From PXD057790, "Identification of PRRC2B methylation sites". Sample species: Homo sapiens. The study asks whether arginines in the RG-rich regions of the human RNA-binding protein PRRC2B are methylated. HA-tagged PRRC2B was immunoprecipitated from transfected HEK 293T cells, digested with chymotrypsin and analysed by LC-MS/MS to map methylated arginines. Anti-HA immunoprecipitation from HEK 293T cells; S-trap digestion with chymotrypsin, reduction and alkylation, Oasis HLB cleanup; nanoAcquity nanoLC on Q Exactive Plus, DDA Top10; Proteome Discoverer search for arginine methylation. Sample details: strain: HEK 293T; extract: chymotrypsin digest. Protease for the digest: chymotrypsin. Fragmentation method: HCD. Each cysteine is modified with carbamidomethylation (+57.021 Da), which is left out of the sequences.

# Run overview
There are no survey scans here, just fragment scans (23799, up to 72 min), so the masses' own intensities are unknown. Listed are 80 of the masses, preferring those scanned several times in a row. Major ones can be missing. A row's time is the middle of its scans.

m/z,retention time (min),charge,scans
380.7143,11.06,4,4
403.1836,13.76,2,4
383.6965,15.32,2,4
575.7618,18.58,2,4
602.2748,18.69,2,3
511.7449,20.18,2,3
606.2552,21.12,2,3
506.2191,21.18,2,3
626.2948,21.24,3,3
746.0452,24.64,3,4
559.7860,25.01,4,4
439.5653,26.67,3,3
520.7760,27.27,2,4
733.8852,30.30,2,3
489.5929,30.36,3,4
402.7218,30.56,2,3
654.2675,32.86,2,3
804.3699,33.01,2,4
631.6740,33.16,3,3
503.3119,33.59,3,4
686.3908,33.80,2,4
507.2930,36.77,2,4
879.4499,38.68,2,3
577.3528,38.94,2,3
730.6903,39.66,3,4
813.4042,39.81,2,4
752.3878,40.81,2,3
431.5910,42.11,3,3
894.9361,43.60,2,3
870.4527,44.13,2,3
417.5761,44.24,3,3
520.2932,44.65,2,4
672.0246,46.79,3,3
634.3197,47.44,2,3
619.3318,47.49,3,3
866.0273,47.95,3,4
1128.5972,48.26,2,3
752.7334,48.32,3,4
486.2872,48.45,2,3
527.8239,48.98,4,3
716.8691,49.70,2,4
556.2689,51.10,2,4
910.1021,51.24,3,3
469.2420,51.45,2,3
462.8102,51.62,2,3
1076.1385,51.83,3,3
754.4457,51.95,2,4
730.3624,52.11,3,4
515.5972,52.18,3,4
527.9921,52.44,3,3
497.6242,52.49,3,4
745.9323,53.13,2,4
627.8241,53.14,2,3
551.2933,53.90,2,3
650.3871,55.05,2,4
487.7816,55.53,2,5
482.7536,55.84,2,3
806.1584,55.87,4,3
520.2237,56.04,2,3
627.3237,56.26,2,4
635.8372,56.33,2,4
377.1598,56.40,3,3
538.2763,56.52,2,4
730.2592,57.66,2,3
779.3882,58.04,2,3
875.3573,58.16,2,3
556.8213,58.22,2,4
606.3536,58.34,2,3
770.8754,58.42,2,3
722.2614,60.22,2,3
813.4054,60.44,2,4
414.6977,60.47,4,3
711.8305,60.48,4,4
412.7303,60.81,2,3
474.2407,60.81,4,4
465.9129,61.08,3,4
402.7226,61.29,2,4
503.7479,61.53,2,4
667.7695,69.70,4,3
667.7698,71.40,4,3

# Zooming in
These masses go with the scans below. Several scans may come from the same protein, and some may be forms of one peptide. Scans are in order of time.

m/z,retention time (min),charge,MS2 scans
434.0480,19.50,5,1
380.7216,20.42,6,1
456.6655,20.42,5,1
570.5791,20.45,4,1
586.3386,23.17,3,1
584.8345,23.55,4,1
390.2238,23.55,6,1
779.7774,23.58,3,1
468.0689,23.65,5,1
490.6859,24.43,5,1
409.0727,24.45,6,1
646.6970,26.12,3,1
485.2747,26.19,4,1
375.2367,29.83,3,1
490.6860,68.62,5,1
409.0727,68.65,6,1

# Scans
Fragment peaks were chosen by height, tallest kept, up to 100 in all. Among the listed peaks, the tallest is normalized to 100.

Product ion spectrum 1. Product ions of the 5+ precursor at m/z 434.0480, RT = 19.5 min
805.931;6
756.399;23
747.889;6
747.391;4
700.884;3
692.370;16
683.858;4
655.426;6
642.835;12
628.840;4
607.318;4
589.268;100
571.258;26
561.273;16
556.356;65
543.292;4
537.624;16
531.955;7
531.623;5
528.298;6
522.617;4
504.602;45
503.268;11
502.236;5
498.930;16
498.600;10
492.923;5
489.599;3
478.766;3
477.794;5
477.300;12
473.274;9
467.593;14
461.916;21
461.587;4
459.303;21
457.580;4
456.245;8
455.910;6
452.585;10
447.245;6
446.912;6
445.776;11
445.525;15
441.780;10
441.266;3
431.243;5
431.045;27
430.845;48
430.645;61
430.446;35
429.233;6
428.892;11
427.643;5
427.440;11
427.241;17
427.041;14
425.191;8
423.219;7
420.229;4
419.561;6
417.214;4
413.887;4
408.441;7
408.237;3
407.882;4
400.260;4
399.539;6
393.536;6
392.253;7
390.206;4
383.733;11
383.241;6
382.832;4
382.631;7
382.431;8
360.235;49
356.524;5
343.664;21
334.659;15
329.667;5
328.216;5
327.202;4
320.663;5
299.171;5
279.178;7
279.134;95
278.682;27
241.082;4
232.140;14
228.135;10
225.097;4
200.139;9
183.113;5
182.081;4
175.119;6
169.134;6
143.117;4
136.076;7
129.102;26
Assignment: EEERRKKEQAVQVPVKGR (high)
Source protein: Protein PRRC2B (PRRC2B, Q5JSZ5)
Peak identities:
y1: 175.119
y2: 232.140
b2-H2O: 241.082
y5++: 278.682
int(QAV): 299.171
int(VQV): 327.202
y6++: 328.216
y3: 360.235
y16^5: 382.431
y16^5 isotope: 382.631
y16^5 2nd isotope: 382.832
y7-NH3++: 383.733
y17^5: 408.237
y17^5 isotope: 408.441
b10+++: 428.892
parent-H2O^5: 430.446
parent-NH3^5: 430.645
parent-NH3^5 isotope: 430.845
parent-NH3^5 2nd isotope: 431.045
parent-NH3^5 3rd isotope: 431.243
y8++: 441.780
y4: 459.303
b11+++: 461.916
y9++: 477.300
b7++: 478.766
b12+++: 504.602
b13+++: 537.624
b8++: 543.292
y5: 556.356
b9++: 607.318
b10++: 642.835
y6: 655.426
b11-NH3++: 683.858
b11++: 692.370
b12-H2O++: 747.391
b12-NH3++: 747.889
b12++: 756.399
b13++: 805.931

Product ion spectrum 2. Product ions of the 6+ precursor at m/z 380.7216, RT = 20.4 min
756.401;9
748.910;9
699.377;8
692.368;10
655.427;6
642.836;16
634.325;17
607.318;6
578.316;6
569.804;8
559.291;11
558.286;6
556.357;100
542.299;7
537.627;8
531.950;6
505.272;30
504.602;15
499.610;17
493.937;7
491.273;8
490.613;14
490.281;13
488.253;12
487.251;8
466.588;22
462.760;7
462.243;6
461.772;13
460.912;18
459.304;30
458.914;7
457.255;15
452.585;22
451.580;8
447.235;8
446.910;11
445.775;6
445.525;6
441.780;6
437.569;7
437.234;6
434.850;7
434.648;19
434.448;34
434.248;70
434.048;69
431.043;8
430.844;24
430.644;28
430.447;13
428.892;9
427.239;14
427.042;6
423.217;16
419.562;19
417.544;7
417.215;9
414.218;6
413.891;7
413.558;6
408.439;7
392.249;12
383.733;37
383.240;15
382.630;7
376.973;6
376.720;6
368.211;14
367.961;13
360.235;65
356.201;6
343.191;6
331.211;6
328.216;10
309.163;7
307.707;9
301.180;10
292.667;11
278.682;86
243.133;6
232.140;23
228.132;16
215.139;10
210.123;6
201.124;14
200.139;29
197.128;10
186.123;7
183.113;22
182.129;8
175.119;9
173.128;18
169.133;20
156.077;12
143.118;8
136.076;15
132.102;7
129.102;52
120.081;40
Against scan 1, the neutral mass is about 113.08 Da heavier. The peaks in common include that scan's y2, y3, y4, y5, y5++, y6, y6++ and y8++. Shifted by that mass, divided by the ion's charge: scan 1's b10++ to 699.377 (b11++ here), b10+++ to 466.588 (b11+++ here), b11++ to 748.910 (b12++ here), b11+++ to 499.610 (b12+++ here), b12+++ to 542.299 (b13+++ here).
Assignment: LEEERRKKEQAVQVPVKGR (high)
Source protein: Protein PRRC2B (PRRC2B, Q5JSZ5)
Peak identities:
y1: 175.119
y5+++: 186.123
a2: 215.139
y2: 232.140
b2: 243.133
y5++: 278.682
y6++: 328.216
y3: 360.235
y7-NH3++: 383.733
y7++: 392.249
y8++: 441.780
y4: 459.304
b11+++: 466.588
b12+++: 499.610
b13+++: 542.299
y5: 556.357
y6: 655.427
b11++: 699.377
b12++: 748.910

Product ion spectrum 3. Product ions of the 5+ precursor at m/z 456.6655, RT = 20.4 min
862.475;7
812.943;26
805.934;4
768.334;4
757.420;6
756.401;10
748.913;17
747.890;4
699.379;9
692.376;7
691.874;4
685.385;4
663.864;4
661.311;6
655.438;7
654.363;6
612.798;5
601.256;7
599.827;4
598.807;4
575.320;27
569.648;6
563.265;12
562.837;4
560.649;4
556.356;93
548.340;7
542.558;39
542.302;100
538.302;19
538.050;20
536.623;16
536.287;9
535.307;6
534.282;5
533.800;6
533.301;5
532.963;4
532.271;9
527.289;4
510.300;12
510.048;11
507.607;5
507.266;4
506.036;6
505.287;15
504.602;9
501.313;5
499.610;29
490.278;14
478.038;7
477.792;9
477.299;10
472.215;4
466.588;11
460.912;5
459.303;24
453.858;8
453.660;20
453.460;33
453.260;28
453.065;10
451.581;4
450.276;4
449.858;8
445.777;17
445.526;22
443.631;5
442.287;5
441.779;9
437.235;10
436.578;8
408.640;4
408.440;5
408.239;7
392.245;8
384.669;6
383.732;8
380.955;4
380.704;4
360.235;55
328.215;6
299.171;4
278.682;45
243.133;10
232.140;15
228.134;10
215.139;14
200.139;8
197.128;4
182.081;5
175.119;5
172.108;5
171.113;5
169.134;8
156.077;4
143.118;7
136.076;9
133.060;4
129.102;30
The same neutral mass as scan 2, in a different charge state and at about the same time. Shared peaks include scan 2's y2, y3, y4, y5, y5++, y6++, y7++ and y8++.
Assignment: LEEERRKKEQAVQVPVKGR (high)
Source protein: Protein PRRC2B (PRRC2B, Q5JSZ5)
Peak identities:
int(AV-CO): 143.118
int(VP-CO): 169.134
int(AV): 171.113
y3-NH3++: 172.108
y1: 175.119
int(VP): 197.128
int(VQ-CO): 200.139
a2: 215.139
int(VQ): 228.134
y2: 232.140
b2: 243.133
y5++: 278.682
int(QAV): 299.171
y6++: 328.215
y3: 360.235
y7-NH3++: 383.732
y7++: 392.245
y17^5: 408.239
y17^5 isotope: 408.440
y17^5 2nd isotope: 408.640
y8++: 441.779
parent-H2O^5: 453.065
parent-NH3^5: 453.260
parent-NH3^5 isotope: 453.460
parent-NH3^5 2nd isotope: 453.660
parent-NH3^5 3rd isotope: 453.858
y4: 459.303
b11+++: 466.588
y9++: 477.299
b12+++: 499.610
b8++: 535.307
b13+++: 542.302
y5: 556.356
b14+++: 575.320
b9++: 599.827
b10++: 663.864
b11++: 699.379
b12++: 748.913
b13++: 812.943
b14++: 862.475

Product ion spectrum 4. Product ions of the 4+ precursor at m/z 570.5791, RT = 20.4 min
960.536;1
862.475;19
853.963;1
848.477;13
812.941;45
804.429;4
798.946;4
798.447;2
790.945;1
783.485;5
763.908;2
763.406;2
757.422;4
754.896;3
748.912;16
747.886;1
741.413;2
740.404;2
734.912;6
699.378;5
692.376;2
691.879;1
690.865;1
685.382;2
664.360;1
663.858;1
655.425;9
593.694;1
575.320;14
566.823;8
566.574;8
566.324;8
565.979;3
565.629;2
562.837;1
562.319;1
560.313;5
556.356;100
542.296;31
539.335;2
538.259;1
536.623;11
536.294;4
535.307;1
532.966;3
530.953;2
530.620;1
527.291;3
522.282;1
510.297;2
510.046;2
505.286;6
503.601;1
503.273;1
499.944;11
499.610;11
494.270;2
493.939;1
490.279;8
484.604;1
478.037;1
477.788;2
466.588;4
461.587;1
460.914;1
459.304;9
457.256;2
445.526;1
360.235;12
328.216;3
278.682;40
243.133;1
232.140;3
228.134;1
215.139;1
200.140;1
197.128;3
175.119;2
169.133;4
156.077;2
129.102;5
The same neutral mass as scan 2, in a different charge state and at about the same time. The peaks in common include that scan's y1, y2, y3, y4, y5, y5++, y6 and y6++.
Assignment: LEEERRKKEQAVQVPVKGR (high)
Source protein: Protein PRRC2B (PRRC2B, Q5JSZ5)
Peak identities:
int(VP-CO): 169.133
y1: 175.119
int(VP): 197.128
int(VQ-CO): 200.140
a2: 215.139
int(VQ): 228.134
y2: 232.140
b2: 243.133
y5++: 278.682
y6++: 328.216
y3: 360.235
y4: 459.304
b11+++: 466.588
y16++++: 477.788
y16++++ isotope: 478.037
b12+++: 499.610
b12+++ isotope: 499.944
y17++++: 510.046
y17++++ isotope: 510.297
b8++: 535.307
y5-NH3: 539.335
b13+++: 542.296
y5: 556.356
parent-NH3++++: 566.324
parent-NH3++++ isotope: 566.574
parent-NH3++++ 2nd isotope: 566.823
b14+++: 575.320
y15+++: 593.694
y6: 655.425
b10++: 663.858
b10++ isotope: 664.360
b11-NH3++: 690.865
b11++: 699.378
b12-NH3++: 740.404
b12++: 748.912
y7: 783.485
b13-NH3++: 804.429
b13++: 812.941
b14-NH3++: 853.963
b14++: 862.475
b16++: 960.536

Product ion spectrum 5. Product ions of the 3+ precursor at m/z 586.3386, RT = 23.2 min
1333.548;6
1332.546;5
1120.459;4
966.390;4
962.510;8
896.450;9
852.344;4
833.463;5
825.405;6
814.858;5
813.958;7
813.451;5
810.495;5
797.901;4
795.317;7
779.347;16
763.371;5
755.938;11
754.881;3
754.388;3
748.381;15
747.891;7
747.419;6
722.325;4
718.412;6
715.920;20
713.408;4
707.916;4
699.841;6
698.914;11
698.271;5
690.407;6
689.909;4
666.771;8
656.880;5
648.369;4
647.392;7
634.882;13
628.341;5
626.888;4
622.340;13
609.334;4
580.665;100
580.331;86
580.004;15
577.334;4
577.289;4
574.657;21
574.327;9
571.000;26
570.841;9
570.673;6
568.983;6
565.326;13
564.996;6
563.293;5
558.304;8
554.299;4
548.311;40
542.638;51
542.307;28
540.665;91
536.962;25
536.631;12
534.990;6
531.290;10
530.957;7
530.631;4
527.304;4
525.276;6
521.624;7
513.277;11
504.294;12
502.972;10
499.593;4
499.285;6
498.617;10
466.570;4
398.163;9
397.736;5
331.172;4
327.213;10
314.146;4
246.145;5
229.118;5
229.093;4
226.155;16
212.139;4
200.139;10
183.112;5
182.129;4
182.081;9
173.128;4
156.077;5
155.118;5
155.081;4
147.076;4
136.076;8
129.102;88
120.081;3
Assignment: SSRIPPRFAKKQNNL with an M+1 precursor (fairly high)
Source protein: Protein PRRC2B (PRRC2B, Q5JSZ5)
Peak identities:
Imm-F: 120.081
a2: 147.076
y2-NH3: 229.118
y2: 246.145
b3-NH3: 314.146
b3: 331.172
b7++: 397.736
b10++: 570.841
parent-H2O+++: 580.004
parent-NH3+++: 580.331
parent-NH3+++ isotope: 580.665
b11++: 634.882
y11-NH3++: 648.369
y11++: 656.880
b12-H2O++: 689.909
b12-NH3++: 690.407
b12++: 698.914
b13-NH3++: 747.419
b13++: 755.938

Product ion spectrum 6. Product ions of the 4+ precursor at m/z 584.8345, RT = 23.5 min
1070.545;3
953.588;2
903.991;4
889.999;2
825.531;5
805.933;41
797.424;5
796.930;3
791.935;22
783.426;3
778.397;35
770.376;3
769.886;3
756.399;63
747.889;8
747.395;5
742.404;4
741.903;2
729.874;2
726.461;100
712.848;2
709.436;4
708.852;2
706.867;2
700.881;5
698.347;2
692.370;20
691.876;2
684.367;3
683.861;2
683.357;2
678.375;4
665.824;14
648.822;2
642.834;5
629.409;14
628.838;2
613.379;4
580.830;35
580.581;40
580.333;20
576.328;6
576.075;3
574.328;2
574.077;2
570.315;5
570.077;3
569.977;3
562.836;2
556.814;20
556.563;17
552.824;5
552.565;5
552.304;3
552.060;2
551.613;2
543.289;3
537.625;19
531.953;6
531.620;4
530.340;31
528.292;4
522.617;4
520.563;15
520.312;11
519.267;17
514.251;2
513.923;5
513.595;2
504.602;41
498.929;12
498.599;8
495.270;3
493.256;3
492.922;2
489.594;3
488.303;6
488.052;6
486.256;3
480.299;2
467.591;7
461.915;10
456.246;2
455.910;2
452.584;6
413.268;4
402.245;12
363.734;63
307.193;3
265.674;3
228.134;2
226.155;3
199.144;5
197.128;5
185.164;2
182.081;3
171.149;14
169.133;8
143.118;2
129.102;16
Against scan 1, the neutral mass is about 170.11 Da heavier. Recurring here: scan 1's b8++, b10++, b11++, b11+++, b12++, b12+++, b13++ and b13+++. Shifted by that mass, divided by the ion's charge: scan 1's y2 to 402.245 (y4 here), y3 to 530.340 (y5 here), y4 to 629.409 (y6 here), y5 to 726.461 (y7 here), y5++ to 363.734 (y7++ here).
Assignment: EEERRKKEQAVQVPVKGRGL (fairly high)
Source protein: Protein PRRC2B (PRRC2B, Q5JSZ5)
Peak identities:
int(VP-CO): 169.133
int(VP): 197.128
int(VQ): 228.134
y5++: 265.674
y7++: 363.734
y4: 402.245
y8++: 413.268
b11+++: 461.915
y17++++: 488.052
y17++++ isotope: 488.303
b12+++: 504.602
y18++++: 520.312
y18++++ isotope: 520.563
y5: 530.340
b13+++: 537.625
b8++: 543.289
b14+++: 569.977
b14+++ isotope: 570.315
parent-H2O++++: 580.333
parent-NH3++++: 580.581
parent-NH3++++ isotope: 580.830
y6: 629.409
b10++: 642.834
b11-NH3++: 683.861
b11-NH3++ isotope: 684.367
b11++: 692.370
y7-NH3: 709.436
y7: 726.461
b12-H2O++: 747.395
b12-NH3++: 747.889
b12++: 756.399
b13-H2O++: 796.930
b13-NH3++: 797.424
b13++: 805.933
y8: 825.531
b15++: 903.991
y9: 953.588

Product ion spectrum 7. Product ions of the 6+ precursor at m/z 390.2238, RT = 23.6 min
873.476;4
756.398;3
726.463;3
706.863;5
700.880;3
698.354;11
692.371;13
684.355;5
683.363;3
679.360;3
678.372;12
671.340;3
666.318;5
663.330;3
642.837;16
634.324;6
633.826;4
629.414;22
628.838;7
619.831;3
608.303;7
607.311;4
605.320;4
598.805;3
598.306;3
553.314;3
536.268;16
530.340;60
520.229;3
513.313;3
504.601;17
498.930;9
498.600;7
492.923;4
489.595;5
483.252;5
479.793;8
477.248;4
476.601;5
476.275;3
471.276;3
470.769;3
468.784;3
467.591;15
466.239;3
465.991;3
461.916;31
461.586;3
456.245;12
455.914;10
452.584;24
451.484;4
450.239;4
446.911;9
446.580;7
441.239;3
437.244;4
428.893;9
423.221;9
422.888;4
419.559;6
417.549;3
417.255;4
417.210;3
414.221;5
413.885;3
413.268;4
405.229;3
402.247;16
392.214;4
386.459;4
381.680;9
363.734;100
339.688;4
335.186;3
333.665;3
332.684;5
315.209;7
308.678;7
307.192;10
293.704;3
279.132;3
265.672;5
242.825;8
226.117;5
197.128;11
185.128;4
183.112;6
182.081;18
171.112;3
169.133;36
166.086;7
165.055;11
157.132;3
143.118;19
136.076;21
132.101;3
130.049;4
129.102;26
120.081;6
Same neutral mass as scan 6, at another charge and at about the same time. Recurring here: that scan's b12+++, y4, y5, y5++, y6, y7, y7++ and y8++.
Assignment: EEERRKKEQAVQVPVKGRGL (fairly high)
Source protein: Protein PRRC2B (PRRC2B, Q5JSZ5)
Peak identities:
y1: 132.101
y2-H2O: 171.112
y7+++: 242.825
y5++: 265.672
y6++: 315.209
y7++: 363.734
y4: 402.247
y8++: 413.268
b10+++: 428.893
b11+++: 461.916
y9-NH3++: 468.784
b12+++: 504.601
y5-NH3: 513.313
y5: 530.340
b9-H2O++: 598.306
b9-NH3++: 598.805
b9++: 607.311
y6: 629.414
b10-H2O++: 633.826
b10-NH3++: 634.324
b10++: 642.837
b11-H2O++: 683.363
b11++: 692.371
y7: 726.463
b12++: 756.398

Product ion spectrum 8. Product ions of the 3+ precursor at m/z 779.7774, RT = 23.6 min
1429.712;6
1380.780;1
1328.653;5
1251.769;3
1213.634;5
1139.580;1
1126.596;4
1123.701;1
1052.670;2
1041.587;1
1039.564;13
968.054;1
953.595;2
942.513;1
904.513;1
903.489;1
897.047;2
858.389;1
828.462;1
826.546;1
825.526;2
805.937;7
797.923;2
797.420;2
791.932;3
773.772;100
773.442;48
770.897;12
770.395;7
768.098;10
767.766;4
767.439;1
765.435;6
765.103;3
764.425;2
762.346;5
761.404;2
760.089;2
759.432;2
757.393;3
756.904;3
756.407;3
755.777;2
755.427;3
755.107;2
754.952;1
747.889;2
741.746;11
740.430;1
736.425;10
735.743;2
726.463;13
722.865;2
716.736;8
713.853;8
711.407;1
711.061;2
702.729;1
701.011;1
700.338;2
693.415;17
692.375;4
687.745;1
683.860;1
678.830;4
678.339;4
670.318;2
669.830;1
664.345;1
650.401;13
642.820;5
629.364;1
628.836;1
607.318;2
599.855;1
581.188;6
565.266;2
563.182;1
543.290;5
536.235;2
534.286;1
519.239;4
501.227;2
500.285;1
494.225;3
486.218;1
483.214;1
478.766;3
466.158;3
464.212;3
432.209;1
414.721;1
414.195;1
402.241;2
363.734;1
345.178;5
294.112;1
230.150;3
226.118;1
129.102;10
Assignment: EEERRKKEQAVQVPVKGRGL with an M+1 precursor (high)
Source protein: Protein PRRC2B (PRRC2B, Q5JSZ5)
Peak identities:
y7++: 363.734
y4: 402.241
b6++: 414.721
b7++: 478.766
b8-H2O++: 534.286
b8++: 543.290
b9++: 607.318
y17+++: 650.401
b11-NH3++: 683.860
b11++: 692.375
y18+++: 693.415
b5: 700.338
y7: 726.463
b12-NH3++: 747.889
y14++: 754.952
b12++: 756.407
b12++ isotope: 756.904
parent-H2O+++: 773.442
parent-NH3+++: 773.772
b13-NH3++: 797.420
b13-NH3++ isotope: 797.923
b13++: 805.937
y8: 825.526
y16++: 897.047
y9: 953.595
b16++: 968.054
y10: 1052.670
y11: 1123.701
b9: 1213.634
y12: 1251.769
y13: 1380.780

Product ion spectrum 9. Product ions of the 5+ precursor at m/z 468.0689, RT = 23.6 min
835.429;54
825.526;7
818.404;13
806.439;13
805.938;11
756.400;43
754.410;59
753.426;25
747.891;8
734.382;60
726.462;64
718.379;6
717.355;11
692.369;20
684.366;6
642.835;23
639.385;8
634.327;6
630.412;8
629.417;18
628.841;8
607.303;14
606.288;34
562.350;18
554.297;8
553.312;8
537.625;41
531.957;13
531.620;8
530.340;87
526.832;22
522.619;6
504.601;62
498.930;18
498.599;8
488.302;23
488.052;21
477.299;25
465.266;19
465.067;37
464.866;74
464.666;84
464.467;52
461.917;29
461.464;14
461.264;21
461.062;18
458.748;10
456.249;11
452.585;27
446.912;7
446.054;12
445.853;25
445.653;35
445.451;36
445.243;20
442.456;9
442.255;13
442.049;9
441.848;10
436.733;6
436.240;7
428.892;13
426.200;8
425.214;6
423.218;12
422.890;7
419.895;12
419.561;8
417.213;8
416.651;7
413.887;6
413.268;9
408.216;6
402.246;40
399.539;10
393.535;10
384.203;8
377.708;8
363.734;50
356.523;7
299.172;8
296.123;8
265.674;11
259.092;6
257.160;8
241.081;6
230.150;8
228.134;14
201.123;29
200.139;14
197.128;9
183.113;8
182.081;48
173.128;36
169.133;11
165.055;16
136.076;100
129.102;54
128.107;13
Same neutral mass as scan 6, at another charge and at about the same time. Shared peaks include scan 6's b13+++, y4, y5, y5++, y7, y7++, y8 and y8++.
Assignment: EEERRKKEQAVQVPVKGRGL (fairly high)
Source protein: Protein PRRC2B (PRRC2B, Q5JSZ5)
Peak identities:
b2-H2O: 241.081
y5-NH3++: 257.160
b2: 259.092
y5++: 265.674
int(QAV): 299.172
y7++: 363.734
y4: 402.246
y8++: 413.268
b10+++: 428.892
int(ERR): 442.255
b11+++: 461.917
parent-H2O^5: 464.467
parent-NH3^5: 464.666
parent-NH3^5 isotope: 464.866
parent-NH3^5 2nd isotope: 465.067
parent-NH3^5 3rd isotope: 465.266
y9++: 477.299
b12+++: 504.601
y10++: 526.832
y5: 530.340
b13+++: 537.625
y11++: 562.350
b10-NH3++: 634.327
b10++: 642.835
b11++: 692.369
y7: 726.462
b12-NH3++: 747.891
b12++: 756.400
b13++: 805.938
b13++ isotope: 806.439
y8: 825.526

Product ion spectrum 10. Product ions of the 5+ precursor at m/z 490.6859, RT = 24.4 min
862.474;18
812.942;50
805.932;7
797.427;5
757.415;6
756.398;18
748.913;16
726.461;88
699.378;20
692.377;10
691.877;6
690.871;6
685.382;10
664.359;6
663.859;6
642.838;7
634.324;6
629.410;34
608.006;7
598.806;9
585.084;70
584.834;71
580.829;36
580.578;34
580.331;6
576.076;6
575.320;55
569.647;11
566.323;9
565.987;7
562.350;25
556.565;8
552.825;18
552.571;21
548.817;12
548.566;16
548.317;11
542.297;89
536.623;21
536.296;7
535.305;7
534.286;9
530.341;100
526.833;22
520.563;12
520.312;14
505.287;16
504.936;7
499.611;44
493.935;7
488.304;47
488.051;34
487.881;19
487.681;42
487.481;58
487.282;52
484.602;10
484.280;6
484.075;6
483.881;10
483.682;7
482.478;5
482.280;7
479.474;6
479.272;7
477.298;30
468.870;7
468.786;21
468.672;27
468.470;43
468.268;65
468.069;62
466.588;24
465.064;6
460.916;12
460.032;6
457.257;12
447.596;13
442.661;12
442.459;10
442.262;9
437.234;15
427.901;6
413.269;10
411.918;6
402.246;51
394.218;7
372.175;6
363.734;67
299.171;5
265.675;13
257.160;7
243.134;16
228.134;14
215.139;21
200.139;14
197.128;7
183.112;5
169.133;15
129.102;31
Against scan 6, the neutral mass is about 113.08 Da heavier. Recurring here: scan 6's y4, y5, y5++, y6, y7, y7++ and y8++. Shifted by that mass, divided by the ion's charge: that scan's b10++ to 699.378 (b11++ here), b11++ to 748.913 (b12++ here), b11+++ to 499.611 (b12+++ here), b12++ to 812.942 (b13++ here), b12+++ to 542.297 (b13+++ here).
Assignment: LEEERRKKEQAVQVPVKGRGL (high)
Source protein: Protein PRRC2B (PRRC2B, Q5JSZ5)
Peak identities:
int(VP-CO): 169.133
int(VP): 197.128
int(VQ-CO): 200.139
a2: 215.139
int(VQ): 228.134
b2: 243.134
y5-NH3++: 257.160
y5++: 265.675
int(QAV): 299.171
y7++: 363.734
b3: 372.175
y4: 402.246
y8++: 413.269
y19^5: 442.262
y19^5 isotope: 442.459
y19^5 2nd isotope: 442.661
b11+++: 466.588
y20^5: 468.069
y20^5 isotope: 468.268
y20^5 2nd isotope: 468.470
y20^5 3rd isotope: 468.672
y9-NH3++: 468.786
y9++: 477.298
parent-NH3^5: 487.282
parent-NH3^5 isotope: 487.481
parent-NH3^5 2nd isotope: 487.681
parent-NH3^5 3rd isotope: 487.881
b12+++: 499.611
y10++: 526.833
y5: 530.341
b8++: 535.305
b13+++: 542.297
y11++: 562.350
b14+++: 575.320
y6: 629.410
b10++: 663.859
b10++ isotope: 664.359
b11-NH3++: 690.871
b11++: 699.378
y7: 726.461
b12++: 748.913
b13++: 812.942
b14++: 862.474

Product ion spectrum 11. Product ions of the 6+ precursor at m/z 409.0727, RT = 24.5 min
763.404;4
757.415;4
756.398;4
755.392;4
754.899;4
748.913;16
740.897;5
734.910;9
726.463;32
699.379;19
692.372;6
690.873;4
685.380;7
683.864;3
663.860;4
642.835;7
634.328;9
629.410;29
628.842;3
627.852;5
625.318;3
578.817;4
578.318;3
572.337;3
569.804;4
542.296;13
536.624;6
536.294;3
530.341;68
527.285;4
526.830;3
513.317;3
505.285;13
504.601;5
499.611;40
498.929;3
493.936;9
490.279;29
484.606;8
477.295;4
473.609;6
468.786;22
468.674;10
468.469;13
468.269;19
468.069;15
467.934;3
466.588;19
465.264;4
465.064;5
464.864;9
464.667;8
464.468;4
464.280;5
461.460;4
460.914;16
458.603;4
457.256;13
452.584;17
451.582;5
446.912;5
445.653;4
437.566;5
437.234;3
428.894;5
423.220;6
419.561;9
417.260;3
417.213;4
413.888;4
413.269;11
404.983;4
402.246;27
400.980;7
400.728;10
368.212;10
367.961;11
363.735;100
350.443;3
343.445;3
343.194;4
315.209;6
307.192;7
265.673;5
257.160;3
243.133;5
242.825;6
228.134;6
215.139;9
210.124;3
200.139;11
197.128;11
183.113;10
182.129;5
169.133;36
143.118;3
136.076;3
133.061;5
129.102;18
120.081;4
The same neutral mass as scan 10, at another charge and at about the same time. Shared peaks include scan 10's y5, y5++, y6, y7, y7++, y8++, y9++ and y10++.
Assignment: LEEERRKKEQAVQVPVKGRGL (fairly high)
Source protein: Protein PRRC2B (PRRC2B, Q5JSZ5)
Peak identities:
int(VP-CO): 169.133
int(VP): 197.128
int(VQ-CO): 200.139
a2: 215.139
int(VQ): 228.134
y7+++: 242.825
b2: 243.133
y5-NH3++: 257.160
y5++: 265.673
y6++: 315.209
y7++: 363.735
y4: 402.246
y8++: 413.269
b11+++: 466.588
y9-NH3++: 468.786
y9++: 477.295
b12+++: 499.611
y5-NH3: 513.317
y10++: 526.830
y5: 530.341
b13+++: 542.296
y6: 629.410
b10++: 663.860
b11++: 699.379
y7: 726.463
b12++: 748.913

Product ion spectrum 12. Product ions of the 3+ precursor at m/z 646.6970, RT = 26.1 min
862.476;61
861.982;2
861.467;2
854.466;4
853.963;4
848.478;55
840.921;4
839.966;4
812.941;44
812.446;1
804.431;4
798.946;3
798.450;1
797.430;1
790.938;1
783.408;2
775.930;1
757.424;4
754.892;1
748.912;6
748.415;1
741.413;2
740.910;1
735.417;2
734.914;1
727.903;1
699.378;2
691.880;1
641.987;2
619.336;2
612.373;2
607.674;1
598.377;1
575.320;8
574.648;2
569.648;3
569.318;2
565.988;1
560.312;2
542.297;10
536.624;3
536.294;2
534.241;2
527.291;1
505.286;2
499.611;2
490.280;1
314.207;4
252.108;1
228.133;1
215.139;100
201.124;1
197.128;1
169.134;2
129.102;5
Compared with scan 2, the neutral mass is about 341.22 Da lighter. Recurring here: scan 2's b11++ and b12++. Moved by the same mass: that scan's y5 to 215.139 (y2 here), y6 to 314.207 (y3 here).
Assignment: LEEERRKKEQAVQVPV (fairly high)
Source protein: Protein PRRC2B (PRRC2B, Q5JSZ5)
Peak identities:
y2-H2O: 197.128
y2: 215.139
int(VQ): 228.133
y3: 314.207
y9-H2O++: 490.280
y14+++: 565.988
y6: 612.373
b11++: 699.378
b12++: 748.912
b13-NH3++: 804.431
b13++: 812.941
y14-NH3++: 839.966
y14++: 848.478
b14-NH3++: 853.963
b14-NH3++ isotope: 854.466
b14++: 862.476

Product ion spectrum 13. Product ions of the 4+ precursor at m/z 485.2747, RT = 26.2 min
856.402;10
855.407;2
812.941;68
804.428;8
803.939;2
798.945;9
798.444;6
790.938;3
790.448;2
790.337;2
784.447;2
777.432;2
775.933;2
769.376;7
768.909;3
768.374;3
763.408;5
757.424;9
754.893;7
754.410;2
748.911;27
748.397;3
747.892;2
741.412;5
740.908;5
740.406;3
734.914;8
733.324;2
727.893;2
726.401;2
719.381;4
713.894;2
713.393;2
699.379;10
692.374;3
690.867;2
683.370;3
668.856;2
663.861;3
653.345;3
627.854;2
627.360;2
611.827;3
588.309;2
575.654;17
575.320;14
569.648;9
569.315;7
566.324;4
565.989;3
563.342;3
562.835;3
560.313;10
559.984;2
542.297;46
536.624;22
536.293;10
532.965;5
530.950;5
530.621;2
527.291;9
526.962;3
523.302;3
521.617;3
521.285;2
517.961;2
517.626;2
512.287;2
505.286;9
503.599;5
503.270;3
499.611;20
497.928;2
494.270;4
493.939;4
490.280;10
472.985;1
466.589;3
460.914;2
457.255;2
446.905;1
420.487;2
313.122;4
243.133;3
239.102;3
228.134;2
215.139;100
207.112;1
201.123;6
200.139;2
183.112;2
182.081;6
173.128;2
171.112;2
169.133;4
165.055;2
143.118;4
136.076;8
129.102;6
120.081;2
The same neutral mass as scan 12, in a different charge state and at about the same time. Shared peaks include scan 12's b11++, b12++, b13++, y2 and y14+++.
Assignment: LEEERRKKEQAVQVPV (fairly high)
Source protein: Protein PRRC2B (PRRC2B, Q5JSZ5)
Peak identities:
int(AV-CO): 143.118
int(AV): 171.112
int(VQ-CO): 200.139
y2: 215.139
int(VQ): 228.134
b2: 243.133
b11+++: 466.589
y9-H2O++: 490.280
b12+++: 499.611
b13+++: 542.297
y14+++: 565.989
y14+++ isotope: 566.324
b14+++: 575.320
b14+++ isotope: 575.654
b10++: 663.861
b11-NH3++: 690.867
b11++: 699.379
b12-NH3++: 740.406
b12-NH3++ isotope: 740.908
b12-NH3++ 2nd isotope: 741.412
b12++: 748.911
b13-H2O++: 803.939
b13-NH3++: 804.428
b13++: 812.941

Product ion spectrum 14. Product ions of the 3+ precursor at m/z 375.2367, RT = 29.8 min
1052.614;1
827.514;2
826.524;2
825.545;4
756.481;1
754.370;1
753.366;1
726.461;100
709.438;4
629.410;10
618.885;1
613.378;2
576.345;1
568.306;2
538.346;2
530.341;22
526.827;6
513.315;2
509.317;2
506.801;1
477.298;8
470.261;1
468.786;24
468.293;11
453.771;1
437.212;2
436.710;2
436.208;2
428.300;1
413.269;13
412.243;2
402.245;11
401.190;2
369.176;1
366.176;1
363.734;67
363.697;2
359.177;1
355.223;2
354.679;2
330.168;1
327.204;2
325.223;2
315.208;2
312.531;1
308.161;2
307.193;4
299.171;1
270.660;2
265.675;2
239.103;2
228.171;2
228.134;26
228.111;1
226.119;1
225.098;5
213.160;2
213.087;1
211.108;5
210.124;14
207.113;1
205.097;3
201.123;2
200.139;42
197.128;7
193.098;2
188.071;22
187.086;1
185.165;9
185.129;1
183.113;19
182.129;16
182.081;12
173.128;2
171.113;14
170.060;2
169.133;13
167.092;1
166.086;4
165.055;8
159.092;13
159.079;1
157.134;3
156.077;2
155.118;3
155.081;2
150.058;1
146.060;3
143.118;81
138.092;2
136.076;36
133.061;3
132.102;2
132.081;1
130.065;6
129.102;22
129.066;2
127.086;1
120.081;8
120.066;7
Compared with scan 7, the neutral mass is about 1212.61 Da lighter. Recurring here: scan 7's y4, y5, y5++, y6, y6++, y7, y7++ and y8++.
Assignment: AVQVPVKGRGL (high)
Source protein: Protein PRRC2B (PRRC2B, Q5JSZ5)
Peak identities:
y1: 132.102
a2: 143.118
int(VP-CO): 169.133
b2: 171.113
int(VP): 197.128
int(VQ-CO): 200.139
int(VQ): 228.134
int(VK): 228.171
y5++: 265.675
b3: 299.171
y6++: 315.208
int(PVK): 325.223
int(VQV): 327.204
y7-NH3++: 355.223
y7++: 363.734
y4: 402.245
y8++: 413.269
b9++: 468.293
y9-NH3++: 468.786
y9++: 477.298
y5-NH3: 513.315
y10++: 526.827
y5: 530.341
int(PVKGR): 538.346
b6-H2O: 576.345
y6: 629.410
y7-NH3: 709.438
y7: 726.461

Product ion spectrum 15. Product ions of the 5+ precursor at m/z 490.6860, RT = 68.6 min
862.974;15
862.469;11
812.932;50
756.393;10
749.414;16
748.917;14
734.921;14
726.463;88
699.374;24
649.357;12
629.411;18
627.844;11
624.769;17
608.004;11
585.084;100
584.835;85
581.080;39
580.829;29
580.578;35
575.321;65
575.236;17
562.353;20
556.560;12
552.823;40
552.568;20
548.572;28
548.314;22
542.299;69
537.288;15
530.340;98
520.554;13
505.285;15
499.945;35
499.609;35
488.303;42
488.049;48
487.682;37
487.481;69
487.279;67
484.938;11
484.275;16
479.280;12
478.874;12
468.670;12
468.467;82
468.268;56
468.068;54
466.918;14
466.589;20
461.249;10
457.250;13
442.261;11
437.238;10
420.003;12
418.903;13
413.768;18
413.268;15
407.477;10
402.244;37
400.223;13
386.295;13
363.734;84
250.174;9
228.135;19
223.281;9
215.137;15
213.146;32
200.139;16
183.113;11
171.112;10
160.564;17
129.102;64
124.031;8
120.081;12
Same precursor as scan 10, but 44 min later. The peaks in common include that scan's y5, y6, y7, y7++, y8++, y11++, y19^5 and y20^5.
Assignment: LEEERRKKEQAVQVPVKGRGL (fairly high)
Source protein: Protein PRRC2B (PRRC2B, Q5JSZ5)
Peak identities:
y2-H2O: 171.112
a2: 215.137
y7++: 363.734
b9+++: 400.223
y4: 402.244
y8++: 413.268
y19^5: 442.261
b11+++: 466.589
y20^5: 468.068
y20^5 isotope: 468.268
y20^5 2nd isotope: 468.467
y20^5 3rd isotope: 468.670
parent-NH3^5: 487.279
parent-NH3^5 isotope: 487.481
parent-NH3^5 2nd isotope: 487.682
b12+++: 499.609
b12+++ isotope: 499.945
y5: 530.340
b13+++: 542.299
y11++: 562.353
b14+++: 575.321
y6: 629.411
b11++: 699.374
y7: 726.463
b12++: 748.917
b12++ isotope: 749.414
b13++: 812.932
b14++: 862.469
b14++ isotope: 862.974

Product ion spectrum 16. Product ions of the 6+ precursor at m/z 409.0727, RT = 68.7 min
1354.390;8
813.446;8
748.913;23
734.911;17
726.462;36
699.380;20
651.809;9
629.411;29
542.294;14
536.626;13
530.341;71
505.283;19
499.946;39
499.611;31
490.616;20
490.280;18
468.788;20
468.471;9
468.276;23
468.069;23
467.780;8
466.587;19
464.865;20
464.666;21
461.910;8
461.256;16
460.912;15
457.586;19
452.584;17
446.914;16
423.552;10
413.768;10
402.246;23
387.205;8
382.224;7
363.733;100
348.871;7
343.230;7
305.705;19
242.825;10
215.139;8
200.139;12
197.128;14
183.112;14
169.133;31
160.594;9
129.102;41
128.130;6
Same precursor as scan 11, but 44 min later. The peaks in common include that scan's b12+++, b13+++, y4, y5, y6, y7, y7++ and y7+++.
Assignment: LEEERRKKEQAVQVPVKGRGL (fairly high)
Source protein: Protein PRRC2B (PRRC2B, Q5JSZ5)
Peak identities:
int(VP-CO): 169.133
int(VP): 197.128
a2: 215.139
y7+++: 242.825
y7++: 363.733
y4: 402.246
b11+++: 466.587
y9-NH3++: 468.788
b12+++: 499.611
b12+++ isotope: 499.946
y5: 530.341
b13+++: 542.294
y6: 629.411
b11++: 699.380
y7: 726.462
b12++: 748.913

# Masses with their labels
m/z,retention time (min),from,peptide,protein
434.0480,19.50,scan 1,EEERRKKEQAVQVPVKGR,PRRC2B
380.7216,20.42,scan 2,LEEERRKKEQAVQVPVKGR,PRRC2B
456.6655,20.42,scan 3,LEEERRKKEQAVQVPVKGR,PRRC2B
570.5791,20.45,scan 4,LEEERRKKEQAVQVPVKGR,PRRC2B
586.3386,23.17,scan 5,SSRIPPRFAKKQNNL with an M+1 precursor,PRRC2B
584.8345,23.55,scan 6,EEERRKKEQAVQVPVKGRGL,PRRC2B
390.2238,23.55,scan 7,EEERRKKEQAVQVPVKGRGL,PRRC2B
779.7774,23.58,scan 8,EEERRKKEQAVQVPVKGRGL with an M+1 precursor,PRRC2B
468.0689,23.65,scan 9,EEERRKKEQAVQVPVKGRGL,PRRC2B
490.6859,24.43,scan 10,LEEERRKKEQAVQVPVKGRGL,PRRC2B
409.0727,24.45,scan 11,LEEERRKKEQAVQVPVKGRGL,PRRC2B
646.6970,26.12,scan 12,LEEERRKKEQAVQVPV,PRRC2B
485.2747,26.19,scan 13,LEEERRKKEQAVQVPV,PRRC2B
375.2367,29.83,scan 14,AVQVPVKGRGL,PRRC2B
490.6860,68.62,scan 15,LEEERRKKEQAVQVPVKGRGL,PRRC2B
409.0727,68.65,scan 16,LEEERRKKEQAVQVPVKGRGL,PRRC2B

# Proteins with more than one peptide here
- Scans 1, 2, 3, 4, 5, 6, 7, 8, 9, 10, 11, 12, 13, 14, 15 and 16: 7 peptides of Protein PRRC2B (PRRC2B, Q5JSZ5). These scans cover residues 1574-1609 of its 2229 residues.